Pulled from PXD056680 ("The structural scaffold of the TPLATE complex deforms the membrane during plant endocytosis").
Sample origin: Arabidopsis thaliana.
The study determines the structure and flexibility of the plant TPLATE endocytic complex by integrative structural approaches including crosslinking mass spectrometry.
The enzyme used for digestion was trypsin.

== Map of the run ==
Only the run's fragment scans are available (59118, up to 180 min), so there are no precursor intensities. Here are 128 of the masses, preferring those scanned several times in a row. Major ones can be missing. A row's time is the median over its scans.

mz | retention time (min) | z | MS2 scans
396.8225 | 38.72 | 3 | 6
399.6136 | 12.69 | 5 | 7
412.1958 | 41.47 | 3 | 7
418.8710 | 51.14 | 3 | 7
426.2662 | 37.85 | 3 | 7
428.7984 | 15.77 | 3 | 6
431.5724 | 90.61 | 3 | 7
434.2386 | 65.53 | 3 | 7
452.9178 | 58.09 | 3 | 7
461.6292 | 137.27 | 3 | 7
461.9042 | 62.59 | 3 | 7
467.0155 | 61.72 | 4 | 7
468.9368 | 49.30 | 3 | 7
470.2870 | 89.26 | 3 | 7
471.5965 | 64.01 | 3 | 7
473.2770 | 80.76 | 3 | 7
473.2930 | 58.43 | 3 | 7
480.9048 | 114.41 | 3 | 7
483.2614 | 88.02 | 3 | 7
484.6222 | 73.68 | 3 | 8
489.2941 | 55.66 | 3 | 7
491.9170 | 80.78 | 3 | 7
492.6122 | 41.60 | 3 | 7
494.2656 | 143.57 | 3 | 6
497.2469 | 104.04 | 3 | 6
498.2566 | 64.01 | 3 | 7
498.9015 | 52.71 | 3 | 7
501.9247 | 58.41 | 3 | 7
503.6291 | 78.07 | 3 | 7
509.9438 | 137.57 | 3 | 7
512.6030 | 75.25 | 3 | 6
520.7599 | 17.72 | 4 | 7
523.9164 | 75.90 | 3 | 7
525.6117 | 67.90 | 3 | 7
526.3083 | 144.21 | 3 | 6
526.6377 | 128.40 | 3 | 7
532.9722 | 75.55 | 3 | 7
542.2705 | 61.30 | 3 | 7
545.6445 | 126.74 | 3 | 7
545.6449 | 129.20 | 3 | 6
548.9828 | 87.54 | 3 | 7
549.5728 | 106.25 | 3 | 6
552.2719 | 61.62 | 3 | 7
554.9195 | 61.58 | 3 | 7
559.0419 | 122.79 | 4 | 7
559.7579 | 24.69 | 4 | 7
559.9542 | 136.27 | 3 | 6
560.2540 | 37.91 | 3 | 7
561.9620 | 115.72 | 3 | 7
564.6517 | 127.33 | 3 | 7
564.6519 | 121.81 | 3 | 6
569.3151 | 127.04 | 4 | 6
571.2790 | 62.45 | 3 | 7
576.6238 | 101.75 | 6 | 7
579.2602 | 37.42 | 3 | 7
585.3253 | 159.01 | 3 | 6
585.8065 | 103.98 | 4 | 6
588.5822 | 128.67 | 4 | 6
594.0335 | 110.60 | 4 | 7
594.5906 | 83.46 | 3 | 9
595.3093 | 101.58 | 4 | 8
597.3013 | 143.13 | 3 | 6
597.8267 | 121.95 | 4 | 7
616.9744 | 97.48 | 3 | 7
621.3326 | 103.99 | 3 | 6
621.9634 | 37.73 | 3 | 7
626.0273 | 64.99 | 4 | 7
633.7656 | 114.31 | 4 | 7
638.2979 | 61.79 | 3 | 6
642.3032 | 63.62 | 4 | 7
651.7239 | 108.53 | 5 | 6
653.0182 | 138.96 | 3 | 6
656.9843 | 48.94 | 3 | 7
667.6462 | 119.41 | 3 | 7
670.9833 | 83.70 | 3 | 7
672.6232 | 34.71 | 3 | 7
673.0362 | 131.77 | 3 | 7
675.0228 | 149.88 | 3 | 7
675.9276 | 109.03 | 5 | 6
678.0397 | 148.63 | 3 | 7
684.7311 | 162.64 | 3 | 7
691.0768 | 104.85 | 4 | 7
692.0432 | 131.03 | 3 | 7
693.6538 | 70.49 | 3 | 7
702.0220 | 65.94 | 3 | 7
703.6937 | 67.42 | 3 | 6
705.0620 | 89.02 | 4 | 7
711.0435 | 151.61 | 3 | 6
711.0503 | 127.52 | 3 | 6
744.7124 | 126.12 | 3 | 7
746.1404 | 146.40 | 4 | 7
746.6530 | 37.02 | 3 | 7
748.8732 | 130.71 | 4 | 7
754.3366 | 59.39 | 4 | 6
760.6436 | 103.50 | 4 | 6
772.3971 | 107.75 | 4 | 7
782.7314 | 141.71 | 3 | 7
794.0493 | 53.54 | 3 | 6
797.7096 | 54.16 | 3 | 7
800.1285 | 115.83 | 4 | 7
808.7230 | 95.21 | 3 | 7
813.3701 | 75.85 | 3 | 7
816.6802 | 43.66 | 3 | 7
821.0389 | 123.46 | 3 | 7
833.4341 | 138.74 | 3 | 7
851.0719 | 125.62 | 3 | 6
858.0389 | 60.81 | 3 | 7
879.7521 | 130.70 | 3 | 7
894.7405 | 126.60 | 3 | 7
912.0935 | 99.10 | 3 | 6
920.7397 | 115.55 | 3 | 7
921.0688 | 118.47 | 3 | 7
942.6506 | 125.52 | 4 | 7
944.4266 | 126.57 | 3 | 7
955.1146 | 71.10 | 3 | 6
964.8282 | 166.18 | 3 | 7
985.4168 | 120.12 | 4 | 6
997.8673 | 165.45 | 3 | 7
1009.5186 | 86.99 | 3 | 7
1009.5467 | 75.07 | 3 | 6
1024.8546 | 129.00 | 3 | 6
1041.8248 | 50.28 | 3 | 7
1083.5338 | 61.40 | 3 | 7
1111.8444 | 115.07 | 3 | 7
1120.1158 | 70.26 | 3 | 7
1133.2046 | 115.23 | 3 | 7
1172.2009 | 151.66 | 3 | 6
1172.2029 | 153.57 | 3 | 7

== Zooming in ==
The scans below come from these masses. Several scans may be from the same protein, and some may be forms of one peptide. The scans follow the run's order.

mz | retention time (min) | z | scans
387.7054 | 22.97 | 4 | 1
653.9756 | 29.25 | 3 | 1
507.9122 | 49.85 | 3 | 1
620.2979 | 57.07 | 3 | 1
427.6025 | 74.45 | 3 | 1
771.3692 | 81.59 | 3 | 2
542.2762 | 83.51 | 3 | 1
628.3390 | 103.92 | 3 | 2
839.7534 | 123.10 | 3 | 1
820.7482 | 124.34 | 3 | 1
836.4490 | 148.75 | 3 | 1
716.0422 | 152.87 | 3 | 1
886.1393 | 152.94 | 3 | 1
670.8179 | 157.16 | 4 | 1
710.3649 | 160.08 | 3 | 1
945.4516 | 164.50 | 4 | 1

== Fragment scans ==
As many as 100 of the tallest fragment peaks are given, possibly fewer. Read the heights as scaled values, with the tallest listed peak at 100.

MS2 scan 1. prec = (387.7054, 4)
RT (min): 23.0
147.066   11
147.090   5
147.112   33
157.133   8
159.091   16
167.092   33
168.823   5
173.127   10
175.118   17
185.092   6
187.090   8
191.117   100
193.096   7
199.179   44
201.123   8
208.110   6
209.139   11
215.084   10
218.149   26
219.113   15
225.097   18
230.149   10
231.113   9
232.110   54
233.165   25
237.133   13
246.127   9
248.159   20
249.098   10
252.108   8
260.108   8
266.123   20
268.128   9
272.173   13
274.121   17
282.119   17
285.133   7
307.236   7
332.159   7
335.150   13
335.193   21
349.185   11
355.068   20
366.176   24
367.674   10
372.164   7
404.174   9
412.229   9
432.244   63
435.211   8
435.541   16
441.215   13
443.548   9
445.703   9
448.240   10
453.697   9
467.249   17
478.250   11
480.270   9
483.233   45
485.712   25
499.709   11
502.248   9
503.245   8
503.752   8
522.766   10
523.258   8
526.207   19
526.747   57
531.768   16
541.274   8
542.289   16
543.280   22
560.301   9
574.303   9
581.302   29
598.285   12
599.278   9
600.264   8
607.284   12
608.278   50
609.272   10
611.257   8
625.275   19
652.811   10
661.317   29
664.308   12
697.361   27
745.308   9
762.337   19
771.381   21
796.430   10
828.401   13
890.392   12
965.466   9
Call: LLC[+57.0215]VEHVHQPSTK (99%)
Identified fragments: y1+ +K (147.112), y2+ +T (248.159), y3+ +S (335.193), y4+ +P (432.244), y5+ +Q (560.301), y6+ +H (697.361), y6++ (349.185), y7+ +V (796.430), y8++ +H (467.249), y9++ +E (531.768), y10++ +V (581.302), y11++ +C[+57.0215] (661.317), y11+++ (441.215), y2-H2O+ (230.149), y4-NH3++ (208.110), y5-H2O+ (542.289), y5-NH3+ (543.280), y9-H2O++ (522.766), y9-NH3++ (523.258), y11-NH3++ (652.811), a2+ (199.179), int VEH (366.176), int HVHQ (502.248), int C[+57.0215]VEH (526.207)

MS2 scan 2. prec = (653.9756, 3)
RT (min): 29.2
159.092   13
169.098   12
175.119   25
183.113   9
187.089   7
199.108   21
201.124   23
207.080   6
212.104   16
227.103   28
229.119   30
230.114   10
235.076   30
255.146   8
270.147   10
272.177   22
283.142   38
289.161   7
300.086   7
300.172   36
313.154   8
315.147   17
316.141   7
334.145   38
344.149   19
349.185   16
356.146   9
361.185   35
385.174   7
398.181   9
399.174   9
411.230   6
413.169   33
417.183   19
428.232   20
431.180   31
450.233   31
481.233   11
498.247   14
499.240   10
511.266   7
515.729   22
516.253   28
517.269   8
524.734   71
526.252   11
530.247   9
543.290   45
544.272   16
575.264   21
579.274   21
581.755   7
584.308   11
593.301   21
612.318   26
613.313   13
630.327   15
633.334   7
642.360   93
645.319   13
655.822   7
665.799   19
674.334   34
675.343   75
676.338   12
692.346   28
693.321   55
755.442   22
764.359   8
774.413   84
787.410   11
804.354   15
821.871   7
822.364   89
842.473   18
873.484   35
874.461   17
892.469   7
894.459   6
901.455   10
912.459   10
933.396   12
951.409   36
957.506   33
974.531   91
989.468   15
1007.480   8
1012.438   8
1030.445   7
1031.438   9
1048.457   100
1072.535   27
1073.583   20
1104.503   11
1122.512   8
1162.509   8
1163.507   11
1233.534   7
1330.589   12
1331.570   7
Call: IWQTTPANPEENETSSR (99%)
Identified fragments: y1+ +R (175.119), y3+ +SS (349.185), y4+ +T (450.233), y5+ +E (579.274), y6+ +N (693.321), y7+ +E (822.364), y8+ +E (951.409), y9+ +P (1048.457), y9++ (524.734), y10+ +N (1162.509), y10++ (581.755), y11+ +A (1233.534), y12+ +P (1330.589), y12++ (665.799), b2+ +IW (300.172), b3+ +Q (428.232), b5+ +TT (630.327), b8+ +PAN (912.459), y7-H2O+ (804.354), y8-H2O+ (933.396), y9-H2O+ (1030.445), y9-NH3+ (1031.438), y9-H2O++ (515.729), y15-H2O++ (821.871), b4-H2O+ (511.266), b5-H2O+ (612.318), b8-H2O+ (894.459), a2+ (272.177), int TPA (270.147), int PAN (283.142), int PEE (356.146), immonium W (159.092), y10+ iso1 (1163.507)

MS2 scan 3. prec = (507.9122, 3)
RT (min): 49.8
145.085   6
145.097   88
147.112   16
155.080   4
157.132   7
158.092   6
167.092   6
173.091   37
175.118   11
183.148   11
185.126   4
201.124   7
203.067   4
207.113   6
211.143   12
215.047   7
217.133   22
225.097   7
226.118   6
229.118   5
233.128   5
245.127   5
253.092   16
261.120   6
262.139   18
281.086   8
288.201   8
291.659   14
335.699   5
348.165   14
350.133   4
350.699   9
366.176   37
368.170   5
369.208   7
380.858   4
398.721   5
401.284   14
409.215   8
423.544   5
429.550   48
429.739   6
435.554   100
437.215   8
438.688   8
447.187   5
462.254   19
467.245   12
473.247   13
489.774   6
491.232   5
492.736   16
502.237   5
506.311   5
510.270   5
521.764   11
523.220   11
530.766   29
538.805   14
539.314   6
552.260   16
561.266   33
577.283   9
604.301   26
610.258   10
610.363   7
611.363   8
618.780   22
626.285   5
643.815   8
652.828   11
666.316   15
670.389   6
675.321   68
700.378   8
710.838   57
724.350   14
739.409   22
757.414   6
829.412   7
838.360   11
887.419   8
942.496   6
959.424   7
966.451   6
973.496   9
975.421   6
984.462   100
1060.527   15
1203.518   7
Call: TALDHPYFDSLDK (99%)
Identified fragments: y1+ +K (147.112), y2+ +D (262.139), y4+ +SL (462.254), y5+ +D (577.283), y6+ +F (724.350), y7+ +Y (887.419), y8+ +P (984.462), y8++ (492.736), y9++ +H (561.266), y10++ +D (618.780), y11++ +L (675.321), y12++ +A (710.838), b2+ +TA (173.091), y8-H2O+ (966.451), y9-H2O++ (552.260), y10-NH3++ (610.258), y11-H2O++ (666.316), b2-H2O+ (155.080), a2+ (145.097), precursor-NH3+++ (502.237), int AL-CO (157.132), int AL (185.126), int SL (201.124), int DS (203.067), int DH-CO (225.097), int LD (229.118), int DH (253.092), int FDS (350.133), int LDH (366.176), int ALDH (437.215), int PYFD (523.220)

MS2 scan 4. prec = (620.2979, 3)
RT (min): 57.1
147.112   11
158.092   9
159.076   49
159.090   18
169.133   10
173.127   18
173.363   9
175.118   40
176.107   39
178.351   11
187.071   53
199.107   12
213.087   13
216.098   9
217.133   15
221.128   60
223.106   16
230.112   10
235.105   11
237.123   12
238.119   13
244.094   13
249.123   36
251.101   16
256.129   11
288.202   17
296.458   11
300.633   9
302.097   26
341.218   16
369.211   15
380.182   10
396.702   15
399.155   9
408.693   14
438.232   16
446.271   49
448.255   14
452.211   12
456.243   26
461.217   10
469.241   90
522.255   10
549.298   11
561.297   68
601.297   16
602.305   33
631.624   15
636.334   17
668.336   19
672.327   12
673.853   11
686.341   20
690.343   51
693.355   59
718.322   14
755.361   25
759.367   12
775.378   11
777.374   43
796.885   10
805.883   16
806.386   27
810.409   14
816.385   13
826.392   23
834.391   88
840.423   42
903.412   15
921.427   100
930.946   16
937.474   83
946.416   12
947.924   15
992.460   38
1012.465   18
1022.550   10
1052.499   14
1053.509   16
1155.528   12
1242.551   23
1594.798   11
Call: FTPTGLSYASGSEDGTIR (99%)
Identified fragments: y1+ +R (175.118), y2+ +I (288.202), y4+ +GT (446.271), y5+ +D (561.297), y6+ +E (690.343), y7+ +S (777.374), y8+ +G (834.391), y9+ +S (921.427), y9++ (461.217), y10+ +A (992.460), y11+ +Y (1155.528), y12+ +S (1242.551), y16++ (805.883), b2+ +FT (249.123), y1-NH3+ (158.092), y6-H2O+ (672.327), y7-H2O+ (759.367), y7-H2O++ (380.182), y8-H2O+ (816.385), y8-H2O++ (408.693), y9-H2O+ (903.412), y9-H2O++ (452.211), y16-H2O++ (796.885), b7-H2O+ (686.341), a2+ (221.128), int TG (159.076), int TP (199.107), int ASG (216.098), int SY-CO (223.106), int YA (235.105), int PTG-H2O (238.119), int SY (251.101), int PTG (256.129), int EDG (302.097), int PTGL (369.211), int PTGLS (456.243), y16++ iso1 (806.386)

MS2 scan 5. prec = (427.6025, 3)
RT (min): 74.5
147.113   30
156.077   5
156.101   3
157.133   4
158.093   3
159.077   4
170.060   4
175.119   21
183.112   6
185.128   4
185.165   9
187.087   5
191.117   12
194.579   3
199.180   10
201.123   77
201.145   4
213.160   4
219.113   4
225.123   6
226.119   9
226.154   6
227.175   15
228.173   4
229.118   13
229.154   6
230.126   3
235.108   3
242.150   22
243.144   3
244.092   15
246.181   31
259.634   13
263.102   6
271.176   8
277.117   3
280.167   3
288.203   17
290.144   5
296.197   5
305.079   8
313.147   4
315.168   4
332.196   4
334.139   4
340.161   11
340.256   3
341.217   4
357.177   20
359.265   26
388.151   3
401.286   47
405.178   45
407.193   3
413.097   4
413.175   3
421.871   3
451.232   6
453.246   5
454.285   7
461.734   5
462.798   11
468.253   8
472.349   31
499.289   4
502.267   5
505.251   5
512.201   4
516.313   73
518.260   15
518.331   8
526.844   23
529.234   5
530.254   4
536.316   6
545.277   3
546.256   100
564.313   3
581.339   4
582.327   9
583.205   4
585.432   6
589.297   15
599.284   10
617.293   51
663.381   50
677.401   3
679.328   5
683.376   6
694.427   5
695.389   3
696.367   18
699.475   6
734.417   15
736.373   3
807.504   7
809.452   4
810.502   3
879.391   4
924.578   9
Call: DLKPQNLLLVK (99%)
Identified fragments: y1+ +K (147.113), y2+ +V (246.181), y3+ +L (359.265), y4+ +L (472.349), y5+ +L (585.432), y6+ +N (699.475), y8+ +PQ (924.578), y8++ (462.798), y9++ +K (526.844), b2+ +DL (229.118), b5+ +KPQ (582.327), b6+ +N (696.367), b7+ +L (809.452), y2-H2O+ (228.173), y2-NH3+ (229.154), y7-NH3+ (810.502), y8-NH3++ (454.285), y9-NH3++ (518.331), b5-H2O+ (564.313), a2+ (201.123), int PQN (340.161), int NLL (341.217), int PQNL (453.246), int KPQN (468.253)

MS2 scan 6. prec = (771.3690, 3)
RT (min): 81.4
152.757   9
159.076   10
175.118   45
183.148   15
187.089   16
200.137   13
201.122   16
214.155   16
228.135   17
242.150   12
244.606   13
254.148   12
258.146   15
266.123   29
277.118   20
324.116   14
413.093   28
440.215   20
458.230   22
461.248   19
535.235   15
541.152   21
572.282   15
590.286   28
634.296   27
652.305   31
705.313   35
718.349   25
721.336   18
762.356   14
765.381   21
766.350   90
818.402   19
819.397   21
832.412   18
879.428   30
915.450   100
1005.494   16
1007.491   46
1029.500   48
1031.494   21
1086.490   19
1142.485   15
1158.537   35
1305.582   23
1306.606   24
Call: AH[+57.0215]AESVNLQFENPLDENTAR (40%); alternatively [+57.0215]-AHAESVNLQFENPLDENTAR (35%); alternatively anything else (25%)
Positional isomers that this scan does not fully resolve.
Identified fragments, taking the likeliest candidate: y1+ +R (175.118), y4+ +NTA (461.248), y5+ +E (590.286), y6+ +D (705.313), y7+ +L (818.402), y8+ +P (915.450), y8++ (458.230), y9+ +N (1029.500), y10+ +E (1158.537), y11+ +F (1305.582), b2+ +AH[+57.0215] (266.123), b5++ +AES (277.118), b6+ +V (652.305), b7+ +N (766.350), b8+ +L (879.428), b8++ (440.215), b9+ +Q (1007.491), y5-H2O+ (572.282), b6-H2O+ (634.296), int NL-CO (200.137), int LQ-CO (214.155), int NL (228.135), int LQ (242.150)

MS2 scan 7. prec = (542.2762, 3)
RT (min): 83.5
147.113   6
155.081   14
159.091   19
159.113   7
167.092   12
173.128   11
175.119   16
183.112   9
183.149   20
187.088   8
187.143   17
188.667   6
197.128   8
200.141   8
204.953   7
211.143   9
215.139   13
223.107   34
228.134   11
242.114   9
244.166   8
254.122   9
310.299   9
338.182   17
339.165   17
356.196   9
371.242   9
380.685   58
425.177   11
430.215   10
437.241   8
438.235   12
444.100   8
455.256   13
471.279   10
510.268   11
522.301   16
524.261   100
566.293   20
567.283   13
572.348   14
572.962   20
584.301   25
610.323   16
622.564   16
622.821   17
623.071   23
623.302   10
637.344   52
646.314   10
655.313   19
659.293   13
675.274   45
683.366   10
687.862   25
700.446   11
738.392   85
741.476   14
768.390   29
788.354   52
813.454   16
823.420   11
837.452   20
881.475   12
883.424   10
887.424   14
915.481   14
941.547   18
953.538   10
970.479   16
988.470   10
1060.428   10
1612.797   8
Call: SYTH[+57.0215]EIVTLWYR (60%); alternatively SYTHE[+57.0215]IVTLWYR (15%); alternatively anything else (25%)
Positional isomers that this scan does not fully resolve.
Identified fragments, taking the likeliest candidate: y1+ +R (175.119), y2+ +Y (338.182), y3+ +W (524.261), y4+ +L (637.344), y5+ +T (738.392), y6+ +V (837.452), y10++ (687.862), b5+ (675.274), b6+ +I (788.354), b7+ +V (887.424), b8+ +T (988.470), y3-NH3++ (254.122), a2+ (223.107), int TH[+57.0215]E (425.177), immonium W (159.091)

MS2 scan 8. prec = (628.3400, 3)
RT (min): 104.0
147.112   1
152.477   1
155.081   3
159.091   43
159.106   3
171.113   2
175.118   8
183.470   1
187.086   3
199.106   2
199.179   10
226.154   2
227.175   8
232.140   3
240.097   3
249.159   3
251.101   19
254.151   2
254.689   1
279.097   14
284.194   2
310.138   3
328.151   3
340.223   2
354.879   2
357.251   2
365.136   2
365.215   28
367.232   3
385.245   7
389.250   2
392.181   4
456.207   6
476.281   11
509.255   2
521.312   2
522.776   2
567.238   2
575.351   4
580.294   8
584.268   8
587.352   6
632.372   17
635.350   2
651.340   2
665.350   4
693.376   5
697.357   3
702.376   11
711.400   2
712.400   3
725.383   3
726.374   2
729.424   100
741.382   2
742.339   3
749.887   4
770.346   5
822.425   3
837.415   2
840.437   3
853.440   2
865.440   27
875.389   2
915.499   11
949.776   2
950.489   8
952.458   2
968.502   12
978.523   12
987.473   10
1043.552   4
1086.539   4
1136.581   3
Call: LLGTPTEQQWPGVSTLR (99%)
Identified fragments: y1+ +R (175.118), y3+ +TL (389.250), y4+ +S (476.281), y5+ +V (575.351), y6+ +G (632.372), y7+ +P (729.424), y7++ (365.215), y8+ +W (915.499), y9+ +Q (1043.552), y13++ (749.887), b2+ +LL (227.175), b3+ +G (284.194), b4+ +T (385.245), b8+ (840.437), b9+ +Q (968.502), b4-H2O+ (367.232), b8-H2O+ (822.425), b9-H2O+ (950.489), b10-H2O+ (1136.581), a2+ (199.179), a4+ (357.251), int PG (155.081), int LG (171.113), int TP (199.106), int PGV (254.151), int PTE-H2O (310.138), int PTE (328.151), int PTEQ (456.207), int PTEQQ (584.268), int PTEQQW (770.346), immonium W (159.091)

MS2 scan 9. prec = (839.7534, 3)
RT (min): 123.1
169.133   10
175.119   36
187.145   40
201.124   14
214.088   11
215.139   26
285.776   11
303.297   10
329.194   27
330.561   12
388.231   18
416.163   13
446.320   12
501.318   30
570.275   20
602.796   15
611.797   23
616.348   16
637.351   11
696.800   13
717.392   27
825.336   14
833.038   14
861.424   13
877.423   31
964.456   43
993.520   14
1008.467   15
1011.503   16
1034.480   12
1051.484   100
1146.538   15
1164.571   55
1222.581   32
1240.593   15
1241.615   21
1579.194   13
Call: TLTWLH[+57.0215]SDQTILSSC[+57.0215]TDIGGVR (60%); alternatively TLTWLHSD[+57.0215]QTILSSC[+57.0215]TDIGGVR (5%); alternatively anything else (35%)
Positional isomers that this scan does not fully resolve.
Identified fragments, taking the likeliest candidate: y1+ +R (175.119), y4+ +GGV (388.231), y5+ +I (501.318), y6+ +D (616.348), y7+ +T (717.392), y8+ +C[+57.0215] (877.423), y9+ +S (964.456), y10+ +S (1051.484), y11+ +L (1164.571), b2+ +TL (215.139), b8+ (1011.503), b9++ +Q (570.275), b10+ +T (1240.593), b10-H2O+ (1222.581), b10-H2O++ (611.797), a2+ (187.145), int LS (201.124)

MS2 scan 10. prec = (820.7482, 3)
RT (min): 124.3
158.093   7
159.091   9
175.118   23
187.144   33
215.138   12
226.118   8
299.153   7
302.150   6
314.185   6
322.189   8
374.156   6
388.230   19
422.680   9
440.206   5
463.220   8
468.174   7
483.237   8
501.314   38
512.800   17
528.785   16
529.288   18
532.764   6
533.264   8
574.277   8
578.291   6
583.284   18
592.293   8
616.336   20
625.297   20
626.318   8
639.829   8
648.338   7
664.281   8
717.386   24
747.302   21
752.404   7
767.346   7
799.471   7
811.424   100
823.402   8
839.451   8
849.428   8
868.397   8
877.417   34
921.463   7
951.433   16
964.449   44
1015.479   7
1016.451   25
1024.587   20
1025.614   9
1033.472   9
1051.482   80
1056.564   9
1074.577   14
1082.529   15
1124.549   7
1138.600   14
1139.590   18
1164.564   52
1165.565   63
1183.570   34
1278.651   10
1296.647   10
Call: TLTWLHSDQTILSSC[+57.0215]TDIGGVR (99%)
Identified fragments: y1+ +R (175.118), y4+ +GGV (388.230), y5+ +I (501.314), y6+ +D (616.336), y7+ +T (717.386), y8+ +C[+57.0215] (877.417), y9+ +S (964.449), y10+ +S (1051.482), y11+ +L (1164.564), b2+ +TL (215.138), b6+ (752.404), b9+ +SDQ (1082.529), b10+ +T (1183.570), b10++ (592.293), b11+ +I (1296.647), y1-NH3+ (158.093), y3-NH3+ (314.185), y10-H2O+ (1033.472), y11-NH3++ (574.277), b9-H2O++ (532.764), b10-H2O+ (1165.565), b10-H2O++ (583.284), b11-H2O+ (1278.651), b11-H2O++ (639.829), a2+ (187.144), immonium W (159.091), b9-H2O++ iso1 (533.264)

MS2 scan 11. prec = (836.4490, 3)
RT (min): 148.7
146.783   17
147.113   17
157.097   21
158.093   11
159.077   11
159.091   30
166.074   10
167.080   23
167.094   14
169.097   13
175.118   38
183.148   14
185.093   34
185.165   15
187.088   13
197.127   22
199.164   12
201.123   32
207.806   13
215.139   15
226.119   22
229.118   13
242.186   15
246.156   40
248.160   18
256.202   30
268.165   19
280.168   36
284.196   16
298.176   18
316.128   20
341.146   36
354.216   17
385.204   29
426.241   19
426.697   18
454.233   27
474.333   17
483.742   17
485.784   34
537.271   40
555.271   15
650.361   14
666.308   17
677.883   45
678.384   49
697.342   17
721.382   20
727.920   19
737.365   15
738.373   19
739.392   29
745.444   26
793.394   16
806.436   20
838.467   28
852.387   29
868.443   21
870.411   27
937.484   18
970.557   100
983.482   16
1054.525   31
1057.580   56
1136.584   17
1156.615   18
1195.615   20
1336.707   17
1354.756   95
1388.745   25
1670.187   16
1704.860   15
Call: WEPQDLTLAVPSLSPQGVDLLTK (99%)
Identified fragments: y1+ +K (147.113), y2+ +T (248.160), y4+ +LL (474.333), y7+ +GVD (745.444), y9+ +PQ (970.557), y9++ (485.784), y10+ +S (1057.580), y13+ +PSL (1354.756), y13++ (677.883), b2+ +WE (316.128), b7+ (870.411), b8+ +L (983.482), b9+ +A (1054.525), b7-H2O+ (852.387), int AVP (268.165), int PSL-H2O (280.168), int LAV (284.196), int PSL (298.176), int PQD (341.146), int PQDL (454.233), immonium W (159.091), y13++ iso1 (678.384)

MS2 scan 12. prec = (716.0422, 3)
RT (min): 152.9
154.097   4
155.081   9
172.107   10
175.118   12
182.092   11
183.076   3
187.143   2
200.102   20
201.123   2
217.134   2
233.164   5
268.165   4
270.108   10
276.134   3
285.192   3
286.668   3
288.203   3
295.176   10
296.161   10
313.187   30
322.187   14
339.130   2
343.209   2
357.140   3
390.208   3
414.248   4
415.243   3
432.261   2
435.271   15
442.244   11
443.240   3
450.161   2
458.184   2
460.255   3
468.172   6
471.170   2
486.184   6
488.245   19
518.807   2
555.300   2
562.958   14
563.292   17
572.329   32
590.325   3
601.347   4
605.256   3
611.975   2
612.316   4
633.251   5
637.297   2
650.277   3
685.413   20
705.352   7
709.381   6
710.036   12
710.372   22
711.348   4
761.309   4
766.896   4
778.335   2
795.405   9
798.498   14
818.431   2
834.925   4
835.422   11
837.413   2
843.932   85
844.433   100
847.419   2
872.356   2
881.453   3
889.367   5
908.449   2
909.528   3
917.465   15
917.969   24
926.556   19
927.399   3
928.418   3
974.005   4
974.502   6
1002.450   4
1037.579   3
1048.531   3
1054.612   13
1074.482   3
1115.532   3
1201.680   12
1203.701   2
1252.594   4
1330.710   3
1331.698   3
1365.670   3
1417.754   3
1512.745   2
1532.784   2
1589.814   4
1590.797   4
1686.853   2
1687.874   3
Call: QALFPGDSEFQQLLHIFR (99%)
Identified fragments: y1+ +R (175.118), y2+ +F (322.187), y3+ +I (435.271), y4+ +H (572.329), y4++ (286.668), y5+ +L (685.413), y5++ (343.209), y6+ +L (798.498), y7+ +Q (926.556), y8+ +Q (1054.612), y9+ +F (1201.680), y9++ (601.347), y11+ +SE (1417.754), y11++ (709.381), y12+ +D (1532.784), y12++ (766.896), y13+ +G (1589.814), y13++ (795.405), y14+ +P (1686.853), y14++ (843.932), y15++ +F (917.465), y15+++ (611.975), y16++ +L (974.005), b2+ +QA (200.102), b3+ +L (313.187), b4+ +F (460.255), y4-NH3+ (555.300), y7-NH3+ (909.528), y8-NH3+ (1037.579), y14-H2O++ (834.925), y14-NH3++ (835.422), b2-H2O+ (182.092), b2-NH3+ (183.076), b3-H2O+ (295.176), b3-NH3+ (296.161), b4-H2O+ (442.244), b7-H2O+ (711.348), b10-H2O+ (1074.482), b15-H2O++ (847.419), a2+ (172.107), a3+ (285.192), a4+ (432.261), precursor-H2O+++ (710.036), int PG (155.081), int PGD (270.108), int FQ (276.134), int PGDS (357.140), int PGDSE (486.184), int PGDSEF (633.251), precursor-H2O+++ iso1 (710.372), y14++ iso1 (844.433), y15++ iso1 (917.969), y16++ iso1 (974.502)

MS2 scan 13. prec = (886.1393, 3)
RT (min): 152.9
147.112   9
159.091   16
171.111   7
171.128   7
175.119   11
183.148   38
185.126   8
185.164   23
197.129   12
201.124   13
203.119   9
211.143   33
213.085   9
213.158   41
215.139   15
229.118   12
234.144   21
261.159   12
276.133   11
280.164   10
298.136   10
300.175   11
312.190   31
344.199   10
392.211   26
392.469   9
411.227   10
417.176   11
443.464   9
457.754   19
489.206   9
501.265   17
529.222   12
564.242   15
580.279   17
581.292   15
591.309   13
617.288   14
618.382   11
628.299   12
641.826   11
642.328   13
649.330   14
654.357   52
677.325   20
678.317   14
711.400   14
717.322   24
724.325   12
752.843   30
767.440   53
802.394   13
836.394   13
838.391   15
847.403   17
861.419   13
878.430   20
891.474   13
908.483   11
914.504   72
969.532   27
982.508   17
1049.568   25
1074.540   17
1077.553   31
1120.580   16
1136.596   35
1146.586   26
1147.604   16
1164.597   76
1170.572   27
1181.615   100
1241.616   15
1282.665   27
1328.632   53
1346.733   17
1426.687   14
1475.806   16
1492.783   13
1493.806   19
Call: SRPVVDLFYSPITPDGFFLISASK (99%)
Identified fragments: y1+ +K (147.112), y2+ +S (234.144), y4+ +SA (392.211), y6+ +LI (618.382), y9+ +GFF (969.532), y11+ +PD (1181.615), y11++ (591.309), y12+ +T (1282.665), y12++ (641.826), y14+ +PI (1492.783), b6+ (654.357), b7+ +L (767.440), b8+ +F (914.504), b8++ (457.754), b9+ +Y (1077.553), b10+ +S (1164.597), b13+ +PIT (1475.806), b5-H2O++ (261.159), b10-H2O+ (1146.586), a9+ (1049.568), a10+ (1136.596), int PIT (312.190), int PDGF (417.176), int PDGFF (564.242), int PITPDG (581.292), int PDGFFL (677.325), y12++ iso1 (642.328)

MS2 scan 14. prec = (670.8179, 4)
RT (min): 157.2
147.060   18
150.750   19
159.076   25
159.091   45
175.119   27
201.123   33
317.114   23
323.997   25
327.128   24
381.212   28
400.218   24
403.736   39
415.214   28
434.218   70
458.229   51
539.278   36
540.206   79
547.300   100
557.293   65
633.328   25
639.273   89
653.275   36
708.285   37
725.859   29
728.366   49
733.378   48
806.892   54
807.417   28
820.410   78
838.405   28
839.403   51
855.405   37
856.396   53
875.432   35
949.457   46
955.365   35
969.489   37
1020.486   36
Call: SAADLVIESLEQ[+0.9840]DGTEAESWLC[+57.0215]VR as its M+1 isotope (80%); alternatively SAADLVIESLEQDGTEAESWLC[+57.0215]VR as its M+2 isotope (10%)
The extra dalton could be deamidation or an isotope peak.
Identified fragments, taking the likeliest candidate: y1+ +R (175.119), y3+ +C[+57.0215]V (434.218), y4+ +L (547.300), y5+ +W (733.378), y6+ +S (820.410), y7+ +E (949.457), y8+ +A (1020.486), b2+ +SA (159.076), b5+ +ADL (458.229), b6+ +V (557.293), b4-H2O+ (327.128), b6-H2O+ (539.278), int SL (201.123), immonium W (159.091)

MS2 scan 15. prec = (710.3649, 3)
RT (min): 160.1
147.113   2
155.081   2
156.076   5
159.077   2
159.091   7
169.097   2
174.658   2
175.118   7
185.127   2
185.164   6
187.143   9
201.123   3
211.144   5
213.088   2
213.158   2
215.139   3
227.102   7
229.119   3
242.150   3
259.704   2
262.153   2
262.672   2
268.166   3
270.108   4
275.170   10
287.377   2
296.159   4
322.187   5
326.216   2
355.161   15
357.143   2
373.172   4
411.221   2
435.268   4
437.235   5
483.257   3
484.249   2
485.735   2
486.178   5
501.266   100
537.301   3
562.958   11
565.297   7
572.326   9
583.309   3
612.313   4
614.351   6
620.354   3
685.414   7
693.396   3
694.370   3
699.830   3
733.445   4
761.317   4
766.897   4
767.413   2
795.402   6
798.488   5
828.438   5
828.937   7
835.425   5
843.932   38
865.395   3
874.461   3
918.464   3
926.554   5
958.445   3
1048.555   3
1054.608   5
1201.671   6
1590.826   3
Against scan 12, the neutral mass is about 17.03 Da lighter. Shared peaks include scan 12's y5+, y6+, y7+, y8+, y9+, y12++, y13++ and y14++. Moved by the same mass: that scan's b3+ to 296.159.
Call: [-17.0265]-QALFPGDSEFQQLLHIFR (99%)
Identified fragments: y1+ +R (175.118), y2+ +F (322.187), y3+ +I (435.268), y4+ +H (572.326), y5+ +L (685.414), y6+ +L (798.488), y7+ +Q (926.554), y8+ +Q (1054.608), y9+ +F (1201.671), y12++ +DSE (766.897), y13++ +G (795.402), y14++ +P (843.932), b3+ +[-17.0265]-QAL (296.159), y14-NH3++ (835.425), a2+ (155.081), a3+ (268.166), int PGD (270.108), int PGDSE (486.178)

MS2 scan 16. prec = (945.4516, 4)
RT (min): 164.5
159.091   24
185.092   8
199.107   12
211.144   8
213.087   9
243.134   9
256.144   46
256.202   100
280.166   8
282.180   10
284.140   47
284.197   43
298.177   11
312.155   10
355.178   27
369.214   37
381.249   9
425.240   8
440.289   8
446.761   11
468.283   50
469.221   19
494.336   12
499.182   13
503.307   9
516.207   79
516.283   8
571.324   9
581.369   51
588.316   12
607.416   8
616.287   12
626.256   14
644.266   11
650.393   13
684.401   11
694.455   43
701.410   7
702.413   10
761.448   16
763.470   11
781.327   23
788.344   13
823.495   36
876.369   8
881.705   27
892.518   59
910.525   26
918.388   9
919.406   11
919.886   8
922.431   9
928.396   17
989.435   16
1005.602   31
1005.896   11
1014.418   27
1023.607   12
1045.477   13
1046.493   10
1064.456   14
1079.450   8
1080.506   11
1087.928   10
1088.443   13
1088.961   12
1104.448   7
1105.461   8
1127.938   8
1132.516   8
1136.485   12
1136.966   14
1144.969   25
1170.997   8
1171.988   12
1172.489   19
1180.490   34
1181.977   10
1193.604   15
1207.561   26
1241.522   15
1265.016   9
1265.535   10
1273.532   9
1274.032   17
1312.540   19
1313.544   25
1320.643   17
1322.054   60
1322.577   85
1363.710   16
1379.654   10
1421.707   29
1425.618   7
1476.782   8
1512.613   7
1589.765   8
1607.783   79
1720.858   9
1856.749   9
Call: SPLAVLIESILPWANFGDGEDEIAHDAHHQPDNNG (99%)
Identified fragments: y5+ (516.207), y6+ +Q (644.266), y7+ +H (781.327), y8+ +H (918.388), y9+ +A (989.435), y10+ +D (1104.448), y11+ +H (1241.522), y12+ +A (1312.540), y13+ +I (1425.618), y17++ (928.396), y19++ +GD (1014.418), y21++ +NF (1144.969), y22++ +A (1180.490), y23++ +W (1273.532), y24++ +P (1322.054), y24+++ (881.705), y25+++ +L (919.406), b2+ +SP (185.092), b3+ +L (298.177), b4+ +A (369.214), b5+ +V (468.283), b6+ +L (581.369), b7+ +I (694.455), b8+ +E (823.495), b9+ +S (910.525), b10+ +I (1023.607), y5-NH3+ (499.182), y6-H2O+ (626.256), y17-NH3++ (919.886), y19-NH3++ (1005.896), y20-NH3++ (1079.450), y22-NH3++ (1171.988), y23-NH3++ (1265.016), y24-NH3++ (1313.544), b3-H2O+ (280.166), b9-H2O+ (892.518), b10-H2O+ (1005.602), a5+ (440.289), int PL (211.144), int PD (213.087), int IE (243.134), int PW-CO (256.144), int PW (284.140), int LAV (284.197), int PWA (355.178), int PLAV (381.249), int PWAN (469.221), int PLAVL (494.336), int PWANF (616.287), immonium W (159.091), y10+ iso1 (1105.461), y22-NH3++ iso1 (1172.489), y23++ iso1 (1274.032)

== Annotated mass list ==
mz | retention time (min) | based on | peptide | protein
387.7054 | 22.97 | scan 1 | LLC[+57.0215]VEHVHQPSTK | CDKB1-1
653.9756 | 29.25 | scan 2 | IWQTTPANPEENETSSR | Serine-threonine kinase receptor-associated protein (Q9SSS7)
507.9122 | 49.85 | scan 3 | TALDHPYFDSLDK | CDKB1-1
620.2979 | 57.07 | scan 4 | FTPTGLSYASGSEDGTIR | Serine-threonine kinase receptor-associated protein (Q9SSS7)
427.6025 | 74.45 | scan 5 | DLKPQNLLLVK | CDKB1-1
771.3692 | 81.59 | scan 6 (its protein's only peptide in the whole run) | AH[+57.0215]AESVNLQFENPLDENTAR (only a guess) | aspartate-semialdehyde dehydrogenase (Q9LQU9), if the peptide is right (rests on one peptide)
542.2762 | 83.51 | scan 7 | SYTH[+57.0215]EIVTLWYR (uncertain) | CDKB1-1, if the peptide is right
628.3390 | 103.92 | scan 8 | LLGTPTEQQWPGVSTLR | CDKB1-1
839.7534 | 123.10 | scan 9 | TLTWLH[+57.0215]SDQTILSSC[+57.0215]TDIGGVR (uncertain) | Serine-threonine kinase receptor-associated protein (Q9SSS7), if the peptide is right
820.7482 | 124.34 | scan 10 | TLTWLHSDQTILSSC[+57.0215]TDIGGVR | Serine-threonine kinase receptor-associated protein (Q9SSS7)
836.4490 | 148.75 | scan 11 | WEPQDLTLAVPSLSPQGVDLLTK | CDKB1-1
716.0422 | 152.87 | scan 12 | QALFPGDSEFQQLLHIFR | CDKB1-1 (or a close relative)
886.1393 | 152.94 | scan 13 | SRPVVDLFYSPITPDGFFLISASK | Serine-threonine kinase receptor-associated protein (Q9SSS7)
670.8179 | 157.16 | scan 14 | SAADLVIESLEQ[+0.9840]DGTEAESWLC[+57.0215]VR as its M+1 isotope (uncertain) | Transcription factor 25 (A0A178VSX5)
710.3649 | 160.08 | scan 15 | [-17.0265]-QALFPGDSEFQQLLHIFR | CDKB1-1 (or a close relative)
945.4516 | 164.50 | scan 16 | SPLAVLIESILPWANFGDGEDEIAHDAHHQPDNNG | Transcription factor 25 (A0A178VSX5)

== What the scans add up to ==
- Scans 1, 3, 5, 8, 11, 12 and 15: 6 peptides of Cyclin-dependent kinase B1-1 (CDKB1-1, P25859). These scans cover residues 67-79, 142-152, 216-250, 258-280 and 294-306 of its 309 residues. 1 of the peptides could also come from a close relative. Scan 7 may belong here too.
- Scans 2, 4, 10 and 13: 4 peptides of Serine-threonine kinase receptor-associated protein (At1g52730, Q9SSS7). These scans cover residues 16-39, 150-171 and 278-312 of its 343 residues. Scan 9 may belong here too.
- Scans 14 and 16: 2 peptides of Transcription factor 25 (At2g46900, A0A178VSX5). These scans cover residues 501-524 and 593-627 of its 627 residues.